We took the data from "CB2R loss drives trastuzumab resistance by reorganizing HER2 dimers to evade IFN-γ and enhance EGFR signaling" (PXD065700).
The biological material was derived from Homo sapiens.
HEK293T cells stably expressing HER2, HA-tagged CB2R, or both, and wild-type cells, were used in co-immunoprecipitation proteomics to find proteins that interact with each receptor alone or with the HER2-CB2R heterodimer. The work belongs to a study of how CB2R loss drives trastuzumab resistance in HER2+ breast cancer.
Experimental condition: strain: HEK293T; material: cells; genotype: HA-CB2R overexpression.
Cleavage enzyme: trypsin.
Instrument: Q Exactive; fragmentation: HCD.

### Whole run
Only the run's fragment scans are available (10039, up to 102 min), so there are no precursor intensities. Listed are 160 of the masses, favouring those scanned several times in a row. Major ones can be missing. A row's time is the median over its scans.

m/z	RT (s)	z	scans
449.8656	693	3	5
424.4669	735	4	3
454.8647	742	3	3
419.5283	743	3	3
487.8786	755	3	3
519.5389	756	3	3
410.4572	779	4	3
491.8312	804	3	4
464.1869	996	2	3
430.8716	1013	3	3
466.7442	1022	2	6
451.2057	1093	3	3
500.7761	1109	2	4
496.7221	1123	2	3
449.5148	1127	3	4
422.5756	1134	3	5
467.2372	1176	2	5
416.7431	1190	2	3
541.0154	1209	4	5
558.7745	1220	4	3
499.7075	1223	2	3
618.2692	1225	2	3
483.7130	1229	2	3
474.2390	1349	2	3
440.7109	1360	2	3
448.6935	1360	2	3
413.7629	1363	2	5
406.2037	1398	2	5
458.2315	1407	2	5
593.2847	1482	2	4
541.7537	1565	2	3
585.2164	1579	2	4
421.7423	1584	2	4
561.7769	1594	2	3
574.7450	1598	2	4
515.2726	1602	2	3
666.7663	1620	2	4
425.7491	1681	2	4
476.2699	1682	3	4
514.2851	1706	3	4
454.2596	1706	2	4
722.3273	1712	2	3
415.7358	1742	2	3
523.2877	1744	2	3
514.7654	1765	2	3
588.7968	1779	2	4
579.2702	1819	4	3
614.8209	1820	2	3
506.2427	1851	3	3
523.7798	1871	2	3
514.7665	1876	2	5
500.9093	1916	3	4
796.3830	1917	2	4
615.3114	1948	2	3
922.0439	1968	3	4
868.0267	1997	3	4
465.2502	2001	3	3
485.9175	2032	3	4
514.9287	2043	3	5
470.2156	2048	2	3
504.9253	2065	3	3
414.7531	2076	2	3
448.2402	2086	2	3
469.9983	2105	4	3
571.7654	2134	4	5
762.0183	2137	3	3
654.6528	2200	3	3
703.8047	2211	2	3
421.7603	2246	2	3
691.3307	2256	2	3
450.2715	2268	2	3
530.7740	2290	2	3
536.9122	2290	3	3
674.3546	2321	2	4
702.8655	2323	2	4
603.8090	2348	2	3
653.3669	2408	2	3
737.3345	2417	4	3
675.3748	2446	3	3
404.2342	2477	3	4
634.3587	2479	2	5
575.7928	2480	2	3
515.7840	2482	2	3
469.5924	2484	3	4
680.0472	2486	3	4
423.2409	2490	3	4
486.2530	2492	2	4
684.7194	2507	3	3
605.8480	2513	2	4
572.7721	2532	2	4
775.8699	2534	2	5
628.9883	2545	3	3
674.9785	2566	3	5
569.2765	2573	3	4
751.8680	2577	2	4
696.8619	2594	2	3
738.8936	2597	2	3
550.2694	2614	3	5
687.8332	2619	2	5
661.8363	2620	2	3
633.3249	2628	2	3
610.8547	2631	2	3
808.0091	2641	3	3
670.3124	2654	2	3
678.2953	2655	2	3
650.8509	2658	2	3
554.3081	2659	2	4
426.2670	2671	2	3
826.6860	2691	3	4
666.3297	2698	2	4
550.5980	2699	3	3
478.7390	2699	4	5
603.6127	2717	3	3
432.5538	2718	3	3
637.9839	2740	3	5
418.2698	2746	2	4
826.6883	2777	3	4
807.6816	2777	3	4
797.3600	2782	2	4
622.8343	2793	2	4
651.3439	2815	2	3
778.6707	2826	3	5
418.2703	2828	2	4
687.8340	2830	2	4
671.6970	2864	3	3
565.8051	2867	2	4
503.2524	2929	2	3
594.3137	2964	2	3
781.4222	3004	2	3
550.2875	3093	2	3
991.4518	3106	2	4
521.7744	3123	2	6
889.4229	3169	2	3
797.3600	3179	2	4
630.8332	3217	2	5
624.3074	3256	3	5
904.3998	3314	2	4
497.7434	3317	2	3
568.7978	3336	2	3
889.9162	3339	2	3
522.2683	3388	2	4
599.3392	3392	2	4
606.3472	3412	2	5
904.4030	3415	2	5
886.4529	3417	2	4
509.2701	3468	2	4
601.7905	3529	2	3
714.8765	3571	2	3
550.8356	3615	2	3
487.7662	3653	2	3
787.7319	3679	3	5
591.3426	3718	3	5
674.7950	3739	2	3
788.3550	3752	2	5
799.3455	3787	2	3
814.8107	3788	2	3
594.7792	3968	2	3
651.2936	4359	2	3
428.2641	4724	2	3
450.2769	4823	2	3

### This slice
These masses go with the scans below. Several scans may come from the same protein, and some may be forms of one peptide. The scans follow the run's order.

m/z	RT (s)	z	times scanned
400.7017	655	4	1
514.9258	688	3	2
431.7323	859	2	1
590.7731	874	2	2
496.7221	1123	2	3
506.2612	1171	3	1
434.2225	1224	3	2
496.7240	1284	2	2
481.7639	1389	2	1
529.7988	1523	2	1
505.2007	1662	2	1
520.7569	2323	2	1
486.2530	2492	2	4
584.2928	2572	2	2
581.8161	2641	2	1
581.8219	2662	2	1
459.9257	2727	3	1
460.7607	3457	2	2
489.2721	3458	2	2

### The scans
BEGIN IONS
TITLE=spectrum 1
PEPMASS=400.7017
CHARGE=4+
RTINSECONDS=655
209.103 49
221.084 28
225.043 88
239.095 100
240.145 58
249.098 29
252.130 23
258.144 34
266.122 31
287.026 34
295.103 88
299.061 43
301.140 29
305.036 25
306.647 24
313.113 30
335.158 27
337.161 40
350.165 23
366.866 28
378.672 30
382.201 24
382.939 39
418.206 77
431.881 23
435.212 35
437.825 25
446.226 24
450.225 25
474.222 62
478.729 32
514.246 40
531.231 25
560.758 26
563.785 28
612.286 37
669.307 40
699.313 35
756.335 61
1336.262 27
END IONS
Fragment matches: 418.206 -> y3 +QDR, 612.286 -> y4 +H[+57.0215], 306.647 -> y4 2+, 669.307 -> y5 +G, 335.158 -> y5 2+, 756.335 -> y6 +S, 378.672 -> y6 2+, 435.212 -> y7 2+ +L, 478.729 -> y8 2+ +S, 514.246 -> y9 2+ +A, 563.785 -> y10 2+ +V, 382.939 -> y13 4+ +HQH, 209.103 -> b2 +AH, 337.161 -> b3 +Q, 474.222 -> b4 +H, 446.226 -> a4, 258.144 -> int. VAS
Best hit: AHQHVASLSGH[+57.0215]QDR
Certainty: good, 90%
Protein: Cannabinoid receptor 2 (CNR2, P34972)

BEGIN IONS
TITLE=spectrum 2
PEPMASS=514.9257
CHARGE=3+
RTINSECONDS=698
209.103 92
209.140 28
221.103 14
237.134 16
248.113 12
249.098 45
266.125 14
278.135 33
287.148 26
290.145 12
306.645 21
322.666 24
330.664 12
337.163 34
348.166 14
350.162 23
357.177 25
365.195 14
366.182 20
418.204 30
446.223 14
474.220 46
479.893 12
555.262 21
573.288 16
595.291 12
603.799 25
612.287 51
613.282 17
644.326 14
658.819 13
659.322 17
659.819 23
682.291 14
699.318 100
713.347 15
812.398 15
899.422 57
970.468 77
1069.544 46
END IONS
Relative to scan 1, this peptide measures about 57.02 Da lighter. Recurring here: that scan's b2, b3, b4 and y3. Moved by the same mass, divided by the ion's charge: that scan's y4 to 555.262, y4 2+ to 278.135, y5 to 612.287, y5 2+ to 306.645, y6 to 699.318.
Fragment matches: 290.145 -> y2 +DR, 418.204 -> y3 +Q, 555.262 -> y4 +H, 278.135 -> y4 2+, 612.287 -> y5 +G, 306.645 -> y5 2+, 699.318 -> y6 +S, 350.162 -> y6 2+, 812.398 -> y7 +L, 970.468 -> y9 +AS, 1069.544 -> y10 +V, 603.799 -> y11 2+ +H, 209.103 -> b2 +AH, 337.163 -> b3 +Q, 474.220 -> b4 +H, 573.288 -> b5 +V, 287.148 -> b5 2+, 644.326 -> b6 +A, 322.666 -> b6 2+, 366.182 -> b7 2+ +S, 682.291 -> y6-NH3, 595.291 -> y11-NH3 2+, 658.819 -> y12-H2O 2+, 659.322 -> y12-NH3 2+, 713.347 -> b7-H2O, 357.177 -> b7-H2O 2+, 446.223 -> a4, 209.140 -> int. HV-CO, 237.134 -> int. HV, 266.125 -> int. HQ, 365.195 -> int. QHV, 659.819 -> y12-NH3 2+ isotope
Best hit: AHQHVASLSGHQDR
Certainty: firm, 99%
Protein: Cannabinoid receptor 2 (CNR2, P34972)

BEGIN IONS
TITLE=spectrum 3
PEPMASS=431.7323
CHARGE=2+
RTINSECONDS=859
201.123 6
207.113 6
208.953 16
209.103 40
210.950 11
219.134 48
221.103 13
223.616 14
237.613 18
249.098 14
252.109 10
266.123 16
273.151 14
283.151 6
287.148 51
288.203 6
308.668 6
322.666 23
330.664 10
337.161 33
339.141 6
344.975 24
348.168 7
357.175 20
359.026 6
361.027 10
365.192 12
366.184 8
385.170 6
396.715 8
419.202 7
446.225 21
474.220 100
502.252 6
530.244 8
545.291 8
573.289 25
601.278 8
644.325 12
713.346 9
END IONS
Relative to scan 2, this peptide measures about 680.31 Da lighter. Recurring here: that scan's b2, b3, b4, b5, b5 2+, b6, b6 2+ and b7 2+.
Fragment matches: 219.134 -> y2 +SL, 209.103 -> b2 +AH, 337.161 -> b3 +Q, 474.220 -> b4 +H, 237.613 -> b4 2+, 573.289 -> b5 +V, 287.148 -> b5 2+, 644.325 -> b6 +A, 322.666 -> b6 2+, 366.184 -> b7 2+ +S, 201.123 -> y2-H2O, 713.346 -> b7-H2O, 357.175 -> b7-H2O 2+, 446.225 -> a4, 545.291 -> a5, 266.123 -> int. HQ, 365.192 -> int. QHV, 502.252 -> int. HQHV
Best hit: AHQHVASL
Certainty: firm, 98%
Protein: Cannabinoid receptor 2 (CNR2, P34972)

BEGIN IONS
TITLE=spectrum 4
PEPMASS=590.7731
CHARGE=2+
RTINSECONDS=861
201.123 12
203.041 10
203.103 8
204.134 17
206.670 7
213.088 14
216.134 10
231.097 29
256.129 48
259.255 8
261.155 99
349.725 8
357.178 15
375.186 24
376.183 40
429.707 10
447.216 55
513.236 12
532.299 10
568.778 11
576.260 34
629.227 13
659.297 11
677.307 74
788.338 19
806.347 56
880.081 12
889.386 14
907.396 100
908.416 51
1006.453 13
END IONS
Fragment matches: 204.134 -> y2 +GK, 376.183 -> y3 +D[+57.0215], 447.216 -> y4 +A, 576.260 -> y5 +E, 677.307 -> y6 +T, 806.347 -> y7 +E, 907.396 -> y8 +T, 1006.453 -> y9 +V, 375.186 -> b4, 659.297 -> y6-H2O, 788.338 -> y7-H2O, 889.386 -> y8-H2O, 256.129 -> b3-H2O, 357.178 -> b4-H2O, 201.123 -> int. VT, 203.103 -> int. TE-CO, 213.088 -> int. TE-H2O, 231.097 -> int. TE
Best hit: SSVTETEAD[+57.0215]GK
Certainty: tentative, 45%
Close rivals: SSVTETEADGK[+57.0215], speculative, 30%
Positional isomers that this scan does not fully resolve.
Protein: Cannabinoid receptor 2 (CNR2, P34972), if the peptide is right

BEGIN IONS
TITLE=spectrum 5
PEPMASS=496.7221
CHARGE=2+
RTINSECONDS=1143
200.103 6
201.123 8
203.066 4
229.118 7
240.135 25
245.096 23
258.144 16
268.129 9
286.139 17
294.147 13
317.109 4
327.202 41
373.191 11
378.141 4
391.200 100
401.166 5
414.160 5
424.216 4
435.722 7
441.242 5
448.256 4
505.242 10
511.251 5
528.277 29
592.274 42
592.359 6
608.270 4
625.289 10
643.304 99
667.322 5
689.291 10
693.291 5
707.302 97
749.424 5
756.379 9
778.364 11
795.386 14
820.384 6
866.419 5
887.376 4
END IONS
Fragment matches: 294.147 -> y2 +M[+15.9949]K, 391.200 -> y3 +P, 505.242 -> y4 +N, 592.274 -> y5 +S, 707.302 -> y6 +D, 820.384 -> y7 +L, 286.139 -> b3 +DGL, 401.166 -> b4 +D, 327.202 -> y3-CH4SO, 373.191 -> y3-H2O, 441.242 -> y4-CH4SO, 528.277 -> y5-CH4SO, 643.304 -> y6-CH4SO, 689.291 -> y6-H2O, 268.129 -> b3-H2O, 258.144 -> a3, 201.123 -> int. LD-CO, 203.066 -> int. DS, 229.118 -> int. LD, 245.096 -> int. PM[+15.9949], 317.109 -> int. DSN, 414.160 -> int. DSNP
Best hit: DGLDSNPM[+15.9949]K
Certainty: firm, 99%
Protein: Cannabinoid receptor 2 (CNR2, P34972)

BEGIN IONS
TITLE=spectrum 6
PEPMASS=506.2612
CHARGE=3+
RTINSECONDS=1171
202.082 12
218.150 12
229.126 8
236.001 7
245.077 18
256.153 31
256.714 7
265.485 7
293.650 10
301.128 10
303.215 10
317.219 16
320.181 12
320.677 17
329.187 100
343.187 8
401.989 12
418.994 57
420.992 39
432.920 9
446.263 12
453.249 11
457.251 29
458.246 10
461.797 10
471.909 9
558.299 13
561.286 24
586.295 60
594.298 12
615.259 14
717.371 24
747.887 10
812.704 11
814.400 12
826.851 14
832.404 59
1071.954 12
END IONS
Fragment matches: 218.150 -> y2 +AK, 317.219 -> y3 +V, 446.263 -> y4 +E, 561.286 -> y5 +D, 717.371 -> y7 +GV, 832.404 -> y8 +D, 457.251 -> b4, 229.126 -> b4 2+, 586.295 -> b5 +E, 293.650 -> b5 2+, 343.187 -> b6 2+ +V, 814.400 -> y8-H2O, 558.299 -> a5
Best hit: RKGDEVDGVDEVAK
Certainty: firm, 99%
Protein: Poly [ADP-ribose] polymerase 1 (PARP1, P09874)

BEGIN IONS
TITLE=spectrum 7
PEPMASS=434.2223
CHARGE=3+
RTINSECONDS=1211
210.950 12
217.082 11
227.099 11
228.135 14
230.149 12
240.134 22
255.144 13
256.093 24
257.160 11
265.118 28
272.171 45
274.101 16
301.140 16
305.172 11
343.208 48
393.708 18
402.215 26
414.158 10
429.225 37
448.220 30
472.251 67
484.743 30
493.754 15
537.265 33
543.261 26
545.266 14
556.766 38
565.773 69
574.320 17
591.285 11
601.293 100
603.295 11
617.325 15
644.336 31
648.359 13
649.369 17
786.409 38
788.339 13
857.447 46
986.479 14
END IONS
Fragment matches: 272.171 -> y2 +PR, 343.208 -> y3 +A, 472.251 -> y4 +E, 601.293 -> y5 +E, 786.409 -> y6 +K[+57.0215], 393.708 -> y6 2+, 857.447 -> y7 +A, 429.225 -> y7 2+, 537.265 -> y9 2+ +SE, 565.773 -> y10 2+ +G, 228.135 -> b3 +GLG, 255.144 -> y2-NH3, 484.743 -> y8-H2O 2+, 556.766 -> y10-H2O 2+, 217.082 -> int. SE, 256.093 -> int. GSE-H2O, 257.160 -> int. AK[+57.0215], 274.101 -> int. GSE
Best hit: GLGSEAK[+57.0215]EEAPR
Certainty: good, 90%
Protein: Cannabinoid receptor 2 (CNR2, P34972)

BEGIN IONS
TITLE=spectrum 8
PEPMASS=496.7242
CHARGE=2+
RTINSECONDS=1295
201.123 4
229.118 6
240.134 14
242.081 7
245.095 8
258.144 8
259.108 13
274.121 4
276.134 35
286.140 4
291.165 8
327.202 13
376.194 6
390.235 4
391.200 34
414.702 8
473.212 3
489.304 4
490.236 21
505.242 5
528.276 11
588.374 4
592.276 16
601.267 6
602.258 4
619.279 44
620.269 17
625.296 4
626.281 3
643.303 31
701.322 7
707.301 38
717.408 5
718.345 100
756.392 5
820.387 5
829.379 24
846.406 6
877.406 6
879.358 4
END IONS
Same precursor as scan 5, but 3 min later. Shared peaks include that scan's b3, y3, y4, y5, y6 and y7.
Fragment matches: 391.200 -> y3 +PM[+15.9949]K, 505.242 -> y4 +N, 592.276 -> y5 +S, 707.301 -> y6 +D, 820.387 -> y7 +L, 877.406 -> y8 +G, 286.140 -> b3 +DGL, 327.202 -> y3-CH4SO, 528.276 -> y5-CH4SO, 643.303 -> y6-CH4SO, 756.392 -> y7-CH4SO, 258.144 -> a3
Best hit: DGLDSNPM[+15.9949]K
Certainty: firm, 99%
Protein: Cannabinoid receptor 2 (CNR2, P34972)
Likely also present: FQVENSNR/2 at m/z 497.24, with 276.134 -> b2, 376.194 -> y3, 490.236 -> y4, 619.279 -> y5, 718.345 -> y6, 846.406 -> y7

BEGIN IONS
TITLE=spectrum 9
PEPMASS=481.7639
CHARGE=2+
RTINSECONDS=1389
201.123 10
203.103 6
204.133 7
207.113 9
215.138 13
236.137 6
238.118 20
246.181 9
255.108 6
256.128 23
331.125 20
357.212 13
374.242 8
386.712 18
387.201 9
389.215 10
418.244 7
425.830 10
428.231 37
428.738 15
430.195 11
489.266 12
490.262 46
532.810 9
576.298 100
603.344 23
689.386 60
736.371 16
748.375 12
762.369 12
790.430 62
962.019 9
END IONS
Fragment matches: 246.181 -> y2 +VK, 374.242 -> y3 +Q, 489.266 -> y4 +D, 576.298 -> y5 +S, 689.386 -> y6 +L, 790.430 -> y7 +T, 357.212 -> y3-NH3, 386.712 -> y7-H2O 2+, 256.128 -> b3-H2O, 201.123 -> int. LS, 203.103 -> int. TT, 215.138 -> int. TL, 331.125 -> int. SDQ, 430.195 -> int. SDQV
Best hit: ATTLSDQVK
Certainty: firm, 99%
Protein: Cannabinoid receptor 2 (CNR2, P34972)

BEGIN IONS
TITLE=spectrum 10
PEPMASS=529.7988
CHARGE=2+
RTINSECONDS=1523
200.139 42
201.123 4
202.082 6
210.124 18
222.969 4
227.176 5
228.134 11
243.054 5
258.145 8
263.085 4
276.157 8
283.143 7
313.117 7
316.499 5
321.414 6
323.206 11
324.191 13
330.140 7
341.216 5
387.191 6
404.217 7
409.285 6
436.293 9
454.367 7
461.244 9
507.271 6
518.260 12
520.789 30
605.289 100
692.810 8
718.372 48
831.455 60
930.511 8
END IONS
Fragment matches: 276.157 -> y2 +EK, 404.217 -> y3 +Q, 518.260 -> y4 +N, 605.289 -> y5 +S, 718.372 -> y6 +I, 831.455 -> y7 +L, 930.511 -> y8 +V, 228.134 -> b2 +QV, 341.216 -> b3 +L, 258.145 -> y2-H2O, 387.191 -> y3-NH3, 210.124 -> b2-H2O, 323.206 -> b3-H2O, 324.191 -> b3-NH3, 436.293 -> b4-H2O, 200.139 -> a2, 520.789 -> precursor-H2O 2+, 201.123 -> int. IS, 202.082 -> int. SN, 227.176 -> int. LI, 330.140 -> int. SNQ
Best hit: QVLISNQEK
Certainty: firm, 99%
Protein: Importin-7 (IPO7, O95373)

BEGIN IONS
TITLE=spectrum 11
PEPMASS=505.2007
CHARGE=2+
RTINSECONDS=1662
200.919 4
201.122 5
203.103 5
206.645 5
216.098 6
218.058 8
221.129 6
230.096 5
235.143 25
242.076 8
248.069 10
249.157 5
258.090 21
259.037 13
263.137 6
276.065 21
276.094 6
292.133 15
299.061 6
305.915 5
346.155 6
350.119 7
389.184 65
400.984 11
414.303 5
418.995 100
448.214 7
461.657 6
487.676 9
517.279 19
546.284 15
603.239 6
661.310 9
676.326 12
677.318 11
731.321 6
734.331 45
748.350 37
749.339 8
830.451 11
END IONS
Fragment matches: 292.133 -> y2 +C[+57.0215]I, 389.184 -> y3 +P, 517.279 -> y4 +K, 734.331 -> y6 +GC[+57.0215], 276.065 -> b2 +DC[+57.0215], 248.069 -> a2, 346.155 -> int. GC[+57.0215]K
Best hit: DC[+57.0215]GC[+57.0215]KPC[+57.0215]I
Certainty: firm, 99%

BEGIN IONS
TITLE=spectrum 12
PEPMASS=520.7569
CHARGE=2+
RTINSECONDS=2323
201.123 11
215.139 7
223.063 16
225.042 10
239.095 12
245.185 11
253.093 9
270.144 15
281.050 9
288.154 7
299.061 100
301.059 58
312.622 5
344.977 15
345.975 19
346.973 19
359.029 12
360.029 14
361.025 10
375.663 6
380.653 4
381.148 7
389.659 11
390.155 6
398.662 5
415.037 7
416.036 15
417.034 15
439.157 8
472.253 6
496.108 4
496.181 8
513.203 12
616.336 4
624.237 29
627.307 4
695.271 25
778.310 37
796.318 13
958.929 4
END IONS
Fragment matches: 245.185 -> y2 +LL, 253.093 -> b2 +HD, 439.157 -> b4 +AD, 496.181 -> b5 +G, 624.237 -> b6 +Q, 312.622 -> b6 2+, 695.271 -> b7 +A, 796.318 -> b8 +T, 398.662 -> b8 2+, 778.310 -> b8-H2O, 389.659 -> b8-H2O 2+, 390.155 -> b8-NH3 2+
Best hit: HDADGQATLL
Certainty: firm, 99%
Protein: 26S proteasome non-ATPase regulatory subunit 3 (PSMD3, O43242)

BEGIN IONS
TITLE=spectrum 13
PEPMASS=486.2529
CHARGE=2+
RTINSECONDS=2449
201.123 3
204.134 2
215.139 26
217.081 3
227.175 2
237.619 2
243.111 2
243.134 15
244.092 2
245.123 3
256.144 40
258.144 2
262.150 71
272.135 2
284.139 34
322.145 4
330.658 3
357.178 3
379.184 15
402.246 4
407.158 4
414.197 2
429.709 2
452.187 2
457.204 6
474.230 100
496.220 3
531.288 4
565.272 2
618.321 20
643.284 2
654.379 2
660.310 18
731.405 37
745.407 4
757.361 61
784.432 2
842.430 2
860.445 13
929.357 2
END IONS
Fragment matches: 262.150 -> y2 +SR, 474.230 -> y4 +PD, 237.619 -> y4 2+, 660.310 -> y5 +W, 330.658 -> y5 2+, 757.361 -> y6 +P, 379.184 -> y6 2+, 429.709 -> y7 2+ +T, 215.139 -> b2 +IT, 245.123 -> y2-NH3, 457.204 -> y4-NH3, 643.284 -> y5-NH3, 322.145 -> y5-NH3 2+, 256.144 -> int. PW-CO, 284.139 -> int. PW, 496.220 -> int. PWPD
Best hit: ITPWPDSR
Certainty: firm, 99%
Protein: Cannabinoid receptor 2 (CNR2, P34972)

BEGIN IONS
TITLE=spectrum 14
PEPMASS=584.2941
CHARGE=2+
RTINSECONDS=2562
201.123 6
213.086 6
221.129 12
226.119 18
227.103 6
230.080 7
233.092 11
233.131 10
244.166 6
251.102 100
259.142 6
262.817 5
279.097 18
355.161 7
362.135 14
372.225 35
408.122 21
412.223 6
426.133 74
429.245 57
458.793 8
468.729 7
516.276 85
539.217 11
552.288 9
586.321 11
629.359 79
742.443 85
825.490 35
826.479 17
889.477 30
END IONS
Fragment matches: 372.225 -> y3 +PQK, 429.245 -> y4 +G, 516.276 -> y5 +S, 629.359 -> y6 +L, 742.443 -> y7 +I, 889.477 -> y8 +M[+15.9949], 279.097 -> b2 +DY, 426.133 -> b3 +M[+15.9949], 539.217 -> b4 +I, 362.135 -> b3-CH4SO, 408.122 -> b3-H2O, 251.102 -> a2, 552.288 -> precursor-CH4SO 2+, 201.123 -> int. LS, 226.119 -> int. PQ
Best hit: DYM[+15.9949]ILSGPQK
Certainty: firm, 99%
Protein: Cannabinoid receptor 2 (CNR2, P34972)

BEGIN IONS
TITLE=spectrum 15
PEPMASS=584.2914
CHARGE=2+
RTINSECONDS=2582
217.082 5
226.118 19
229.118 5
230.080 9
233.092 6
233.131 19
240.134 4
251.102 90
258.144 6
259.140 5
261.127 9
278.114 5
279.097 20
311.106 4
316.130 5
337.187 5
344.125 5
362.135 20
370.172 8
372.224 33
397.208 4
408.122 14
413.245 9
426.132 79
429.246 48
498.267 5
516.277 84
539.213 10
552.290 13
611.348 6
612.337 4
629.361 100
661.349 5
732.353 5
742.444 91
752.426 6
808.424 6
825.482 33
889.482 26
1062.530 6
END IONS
Same precursor as scan 14 and at about the same time. The peaks in common include scan 14's b3, b4, y3, y4, y5, y6, y7 and y8.
Fragment matches: 372.224 -> y3 +PQK, 429.246 -> y4 +G, 516.277 -> y5 +S, 629.361 -> y6 +L, 742.444 -> y7 +I, 889.482 -> y8 +M[+15.9949], 279.097 -> b2 +DY, 426.132 -> b3 +M[+15.9949], 539.213 -> b4 +I, 258.144 -> y2-NH3, 498.267 -> y5-H2O, 611.348 -> y6-H2O, 612.337 -> y6-NH3, 825.482 -> y8-CH4SO, 362.135 -> b3-CH4SO, 408.122 -> b3-H2O, 732.353 -> b7-CH4SO, 251.102 -> a2, 552.290 -> precursor-CH4SO 2+, 226.118 -> int. PQ, 233.131 -> int. M[+15.9949]I-CO, 261.127 -> int. M[+15.9949]I, 311.106 -> int. YM[+15.9949], 370.172 -> int. SGPQ
Best hit: DYM[+15.9949]ILSGPQK
Certainty: firm, 99%
Protein: Cannabinoid receptor 2 (CNR2, P34972)

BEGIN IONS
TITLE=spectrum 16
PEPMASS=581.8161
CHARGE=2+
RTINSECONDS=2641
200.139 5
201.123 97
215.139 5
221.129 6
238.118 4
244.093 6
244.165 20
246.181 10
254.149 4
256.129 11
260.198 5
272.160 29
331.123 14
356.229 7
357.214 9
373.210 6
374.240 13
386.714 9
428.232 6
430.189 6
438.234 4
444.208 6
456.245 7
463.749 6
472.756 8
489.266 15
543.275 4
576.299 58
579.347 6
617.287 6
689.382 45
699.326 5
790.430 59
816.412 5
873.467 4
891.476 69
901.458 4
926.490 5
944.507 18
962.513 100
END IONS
Against scan 9, this peptide measures about 200.10 Da heavier. The peaks in common include that scan's y2, y3, y4, y5, y6 and y7.
Fragment matches: 246.181 -> y2 +VK, 374.240 -> y3 +Q, 489.266 -> y4 +D, 576.299 -> y5 +S, 689.382 -> y6 +L, 790.430 -> y7 +T, 891.476 -> y8 +T, 962.513 -> y9 +A, 201.123 -> b2 +SL, 272.160 -> b3 +A, 373.210 -> b4 +T, 356.229 -> y3-H2O, 357.214 -> y3-NH3, 386.714 -> y7-H2O 2+, 873.467 -> y8-H2O, 944.507 -> y9-H2O, 472.756 -> y9-H2O 2+, 254.149 -> b3-H2O, 456.245 -> b5-H2O, 244.165 -> a3, 215.139 -> int. TL, 244.093 -> int. DQ, 331.123 -> int. SDQ, 444.208 -> int. LSDQ
Best hit: SLATTLSDQVK
Certainty: good, 90%
Protein: Cannabinoid receptor 2 (CNR2, P34972)

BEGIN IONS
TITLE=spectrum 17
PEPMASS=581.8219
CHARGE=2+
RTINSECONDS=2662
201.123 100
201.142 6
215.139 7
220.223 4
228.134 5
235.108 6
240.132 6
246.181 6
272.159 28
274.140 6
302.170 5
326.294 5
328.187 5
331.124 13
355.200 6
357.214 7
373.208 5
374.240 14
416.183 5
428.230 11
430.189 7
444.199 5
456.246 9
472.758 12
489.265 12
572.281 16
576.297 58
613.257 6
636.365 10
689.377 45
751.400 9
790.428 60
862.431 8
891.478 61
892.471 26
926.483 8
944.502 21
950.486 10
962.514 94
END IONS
The same precursor as scan 16 and at about the same time. The peaks in common include scan 16's y2, y3, y4, y5, y6, y7, y8 and y9.
Fragment matches: 246.181 -> y2 +VK, 374.240 -> y3 +Q, 489.265 -> y4 +D, 576.297 -> y5 +S, 689.377 -> y6 +L, 790.428 -> y7 +T, 891.478 -> y8 +T, 962.514 -> y9 +A, 201.123 -> b2 +SL, 272.159 -> b3 +A, 373.208 -> b4 +T, 357.214 -> y3-NH3, 944.502 -> y9-H2O, 472.758 -> y9-H2O 2+, 355.200 -> b4-H2O, 456.246 -> b5-H2O, 215.139 -> int. TL, 228.134 -> int. QV, 274.140 -> int. ATT, 302.170 -> int. TLS, 331.124 -> int. SDQ, 430.189 -> int. SDQV
Best hit: SLATTLSDQVK
Certainty: firm, 99%
Protein: Cannabinoid receptor 2 (CNR2, P34972)

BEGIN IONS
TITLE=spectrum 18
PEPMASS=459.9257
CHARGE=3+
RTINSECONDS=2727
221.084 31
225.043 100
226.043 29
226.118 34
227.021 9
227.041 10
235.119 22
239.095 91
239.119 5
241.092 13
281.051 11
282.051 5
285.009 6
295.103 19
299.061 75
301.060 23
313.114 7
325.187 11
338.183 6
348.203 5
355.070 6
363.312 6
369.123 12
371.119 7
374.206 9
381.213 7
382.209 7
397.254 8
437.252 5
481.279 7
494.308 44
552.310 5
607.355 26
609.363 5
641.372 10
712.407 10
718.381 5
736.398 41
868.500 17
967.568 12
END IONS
Fragment matches: 397.254 -> y3 +HIK, 494.308 -> y4 +P, 641.372 -> y5 +F, 712.407 -> y6 +A, 868.500 -> y8 +GV, 967.568 -> y9 +V
Best hit: ANPQVGVAFPHIK
Certainty: good, 90%
Protein: X-ray repair cross-complementing protein 5 (XRCC5, P13010)

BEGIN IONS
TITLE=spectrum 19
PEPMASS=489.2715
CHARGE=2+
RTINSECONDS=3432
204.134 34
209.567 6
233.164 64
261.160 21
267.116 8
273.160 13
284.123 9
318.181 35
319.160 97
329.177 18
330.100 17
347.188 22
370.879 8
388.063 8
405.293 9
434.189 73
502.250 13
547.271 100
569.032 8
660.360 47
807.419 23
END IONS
Fragment matches: 204.134 -> y1 +K[+57.0215], 319.160 -> y2 +D, 434.189 -> y3 +D, 547.271 -> y4 +I, 660.360 -> y5 +I, 807.419 -> y6 +F, 318.181 -> b3 +GLF, 233.164 -> int. LF-CO, 261.160 -> int. LF
Best hit: GLFIIDDK[+57.0215]
Certainty: tentative, 45%
Close rivals: GLFIIDD[+57.0215]K, speculative, 30%
Positional isomers that this scan does not fully resolve.
Protein: Peroxiredoxin-1 (PRDX1, Q06830) (or a close relative), if the peptide is right

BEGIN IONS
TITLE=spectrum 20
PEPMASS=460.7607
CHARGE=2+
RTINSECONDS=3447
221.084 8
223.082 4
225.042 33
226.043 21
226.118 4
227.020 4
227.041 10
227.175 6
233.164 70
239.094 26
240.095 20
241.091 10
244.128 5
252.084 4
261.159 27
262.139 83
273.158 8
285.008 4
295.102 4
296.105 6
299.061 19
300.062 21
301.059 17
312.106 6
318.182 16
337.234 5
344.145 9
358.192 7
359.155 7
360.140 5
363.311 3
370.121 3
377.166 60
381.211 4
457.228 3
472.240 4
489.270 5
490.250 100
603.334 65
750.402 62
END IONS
Fragment matches: 262.139 -> y2 +DK, 377.166 -> y3 +D, 490.250 -> y4 +I, 603.334 -> y5 +I, 750.402 -> y6 +F, 318.182 -> b3 +GLF, 244.128 -> y2-H2O, 359.155 -> y3-H2O, 360.140 -> y3-NH3, 472.240 -> y4-H2O, 227.175 -> int. II, 233.164 -> int. LF-CO, 261.159 -> int. LF, 344.145 -> int. IDD, 457.228 -> int. IIDD, 489.270 -> int. FIID
Best hit: GLFIIDDK
Certainty: firm, 99%
Protein: Peroxiredoxin-1 (PRDX1, Q06830) (or a close relative)

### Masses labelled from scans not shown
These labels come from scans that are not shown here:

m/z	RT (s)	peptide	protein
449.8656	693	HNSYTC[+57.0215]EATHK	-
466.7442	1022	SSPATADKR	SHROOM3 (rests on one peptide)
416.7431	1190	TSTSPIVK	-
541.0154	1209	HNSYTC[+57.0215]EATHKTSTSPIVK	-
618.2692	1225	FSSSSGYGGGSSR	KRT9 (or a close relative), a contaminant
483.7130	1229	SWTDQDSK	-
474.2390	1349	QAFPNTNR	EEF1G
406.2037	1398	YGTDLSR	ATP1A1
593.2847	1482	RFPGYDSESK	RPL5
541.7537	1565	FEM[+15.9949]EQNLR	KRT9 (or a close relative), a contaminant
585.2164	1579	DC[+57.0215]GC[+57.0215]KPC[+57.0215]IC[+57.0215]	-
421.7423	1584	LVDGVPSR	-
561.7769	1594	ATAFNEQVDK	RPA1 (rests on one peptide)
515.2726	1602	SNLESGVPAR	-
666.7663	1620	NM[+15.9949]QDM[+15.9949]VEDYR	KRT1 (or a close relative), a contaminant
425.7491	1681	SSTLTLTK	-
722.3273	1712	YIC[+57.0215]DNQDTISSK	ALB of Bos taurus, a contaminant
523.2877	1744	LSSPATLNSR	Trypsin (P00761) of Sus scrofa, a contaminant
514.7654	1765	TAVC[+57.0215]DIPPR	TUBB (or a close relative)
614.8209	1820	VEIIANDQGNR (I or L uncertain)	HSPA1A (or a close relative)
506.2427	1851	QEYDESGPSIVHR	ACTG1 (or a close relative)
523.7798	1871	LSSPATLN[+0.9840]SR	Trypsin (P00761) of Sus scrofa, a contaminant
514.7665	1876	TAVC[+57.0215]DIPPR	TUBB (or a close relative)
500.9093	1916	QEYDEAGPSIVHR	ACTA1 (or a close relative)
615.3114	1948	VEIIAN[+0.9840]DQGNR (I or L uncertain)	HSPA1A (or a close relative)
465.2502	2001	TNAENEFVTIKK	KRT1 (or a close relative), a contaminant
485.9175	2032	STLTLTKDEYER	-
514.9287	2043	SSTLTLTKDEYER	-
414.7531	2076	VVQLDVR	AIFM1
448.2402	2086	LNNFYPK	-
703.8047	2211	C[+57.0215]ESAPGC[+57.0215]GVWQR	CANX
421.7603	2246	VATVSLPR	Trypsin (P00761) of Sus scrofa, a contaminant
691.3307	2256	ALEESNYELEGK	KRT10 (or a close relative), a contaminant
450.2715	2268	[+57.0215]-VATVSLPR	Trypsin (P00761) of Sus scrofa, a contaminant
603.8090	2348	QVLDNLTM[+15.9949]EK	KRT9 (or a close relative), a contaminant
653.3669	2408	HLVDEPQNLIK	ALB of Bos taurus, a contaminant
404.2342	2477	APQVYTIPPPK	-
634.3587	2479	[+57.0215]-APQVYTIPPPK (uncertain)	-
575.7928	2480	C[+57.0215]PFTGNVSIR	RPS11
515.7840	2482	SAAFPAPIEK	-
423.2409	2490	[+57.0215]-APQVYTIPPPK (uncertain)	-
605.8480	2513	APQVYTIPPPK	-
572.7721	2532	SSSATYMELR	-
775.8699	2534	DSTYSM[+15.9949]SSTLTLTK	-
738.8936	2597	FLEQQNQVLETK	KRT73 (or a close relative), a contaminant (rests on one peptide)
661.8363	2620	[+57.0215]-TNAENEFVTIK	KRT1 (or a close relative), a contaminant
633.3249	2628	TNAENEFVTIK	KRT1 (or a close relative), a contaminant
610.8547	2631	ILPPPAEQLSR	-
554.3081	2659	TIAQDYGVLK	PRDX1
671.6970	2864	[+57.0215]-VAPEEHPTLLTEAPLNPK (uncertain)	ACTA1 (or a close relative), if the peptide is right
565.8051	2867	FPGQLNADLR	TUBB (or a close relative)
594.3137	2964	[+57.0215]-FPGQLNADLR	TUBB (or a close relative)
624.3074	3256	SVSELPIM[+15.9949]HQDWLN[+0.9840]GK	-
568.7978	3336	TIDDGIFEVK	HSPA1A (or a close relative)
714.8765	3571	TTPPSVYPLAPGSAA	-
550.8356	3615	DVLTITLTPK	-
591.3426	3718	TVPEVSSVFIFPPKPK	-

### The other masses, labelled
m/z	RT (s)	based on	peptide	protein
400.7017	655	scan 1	AHQHVASLSGH[+57.0215]QDR	CNR2
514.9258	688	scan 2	AHQHVASLSGHQDR	CNR2
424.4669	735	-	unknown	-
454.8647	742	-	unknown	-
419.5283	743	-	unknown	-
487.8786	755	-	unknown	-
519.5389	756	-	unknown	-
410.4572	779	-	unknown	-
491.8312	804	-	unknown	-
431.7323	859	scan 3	AHQHVASL	CNR2
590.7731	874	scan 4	SSVTETEAD[+57.0215]GK (only a guess)	CNR2, if the peptide is right
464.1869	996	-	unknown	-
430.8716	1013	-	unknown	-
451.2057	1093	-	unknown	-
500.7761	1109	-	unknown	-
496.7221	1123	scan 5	DGLDSNPM[+15.9949]K	CNR2
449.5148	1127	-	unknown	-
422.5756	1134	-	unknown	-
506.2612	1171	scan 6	RKGDEVDGVDEVAK	PARP1
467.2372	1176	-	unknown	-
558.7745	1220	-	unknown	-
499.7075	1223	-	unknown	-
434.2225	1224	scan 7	GLGSEAK[+57.0215]EEAPR	CNR2
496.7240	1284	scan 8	DGLDSNPM[+15.9949]K	CNR2
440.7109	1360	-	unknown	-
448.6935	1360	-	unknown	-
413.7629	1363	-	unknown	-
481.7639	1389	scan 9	ATTLSDQVK	CNR2
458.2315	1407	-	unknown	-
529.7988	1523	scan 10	QVLISNQEK	IPO7
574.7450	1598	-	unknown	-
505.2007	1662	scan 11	DC[+57.0215]GC[+57.0215]KPC[+57.0215]I	-
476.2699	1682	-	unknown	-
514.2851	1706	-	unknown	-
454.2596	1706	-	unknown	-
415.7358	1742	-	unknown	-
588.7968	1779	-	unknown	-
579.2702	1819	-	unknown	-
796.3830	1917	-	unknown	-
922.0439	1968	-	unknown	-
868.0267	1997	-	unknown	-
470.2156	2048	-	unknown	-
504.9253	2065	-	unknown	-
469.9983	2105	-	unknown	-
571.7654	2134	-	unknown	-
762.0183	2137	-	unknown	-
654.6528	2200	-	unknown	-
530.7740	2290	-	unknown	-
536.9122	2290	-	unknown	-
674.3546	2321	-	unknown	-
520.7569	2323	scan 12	HDADGQATLL	PSMD3
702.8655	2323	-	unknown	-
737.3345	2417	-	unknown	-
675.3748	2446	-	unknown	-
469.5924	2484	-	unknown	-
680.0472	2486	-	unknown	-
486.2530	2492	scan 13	ITPWPDSR	CNR2
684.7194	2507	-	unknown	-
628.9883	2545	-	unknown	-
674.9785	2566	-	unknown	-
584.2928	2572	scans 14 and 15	DYM[+15.9949]ILSGPQK	CNR2
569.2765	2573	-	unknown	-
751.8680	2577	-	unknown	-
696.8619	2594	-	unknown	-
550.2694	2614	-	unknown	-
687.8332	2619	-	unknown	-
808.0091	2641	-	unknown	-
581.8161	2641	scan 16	SLATTLSDQVK	CNR2
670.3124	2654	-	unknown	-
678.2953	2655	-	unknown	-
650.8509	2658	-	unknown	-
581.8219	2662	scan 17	SLATTLSDQVK	CNR2
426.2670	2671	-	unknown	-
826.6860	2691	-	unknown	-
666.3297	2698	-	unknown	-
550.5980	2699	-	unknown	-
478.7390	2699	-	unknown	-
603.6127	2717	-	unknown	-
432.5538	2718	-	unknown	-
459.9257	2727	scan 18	ANPQVGVAFPHIK	XRCC5
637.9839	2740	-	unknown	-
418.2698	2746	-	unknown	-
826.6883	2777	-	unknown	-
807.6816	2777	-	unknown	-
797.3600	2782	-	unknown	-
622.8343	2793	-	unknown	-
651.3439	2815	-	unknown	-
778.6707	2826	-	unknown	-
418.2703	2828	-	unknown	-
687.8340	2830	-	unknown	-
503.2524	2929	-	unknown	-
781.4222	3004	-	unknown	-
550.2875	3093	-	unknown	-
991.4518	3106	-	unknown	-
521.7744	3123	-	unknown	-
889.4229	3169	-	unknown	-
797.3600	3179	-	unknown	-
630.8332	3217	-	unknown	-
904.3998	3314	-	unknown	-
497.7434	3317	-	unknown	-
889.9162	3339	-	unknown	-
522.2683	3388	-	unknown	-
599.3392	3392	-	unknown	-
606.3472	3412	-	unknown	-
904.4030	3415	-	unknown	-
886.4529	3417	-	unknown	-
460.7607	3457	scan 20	GLFIIDDK	PRDX1 (or a close relative)
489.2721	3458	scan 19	GLFIIDDK[+57.0215] (only a guess)	PRDX1 (or a close relative), if the peptide is right
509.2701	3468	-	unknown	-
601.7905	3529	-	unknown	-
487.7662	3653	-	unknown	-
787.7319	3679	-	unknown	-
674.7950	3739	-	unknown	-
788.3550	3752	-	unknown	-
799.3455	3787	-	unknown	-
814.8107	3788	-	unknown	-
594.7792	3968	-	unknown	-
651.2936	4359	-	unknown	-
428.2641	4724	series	likely a PEG-type polymer or detergent, one of a series with steps of C2H4O	-
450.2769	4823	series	likely a PEG-type polymer or detergent, one of a series with steps of C2H4O	-

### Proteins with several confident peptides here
- Scans 1, 2, 3, 5, 7, 8, 9, 13, 14, 15, 16 and 17: 8 peptides of Cannabinoid receptor 2 (CNR2, P34972). These scans cover residues 15-33, 216-229, 268-278, 323-334 and 346-353 of its 360 residues. Scan 4 may belong here too.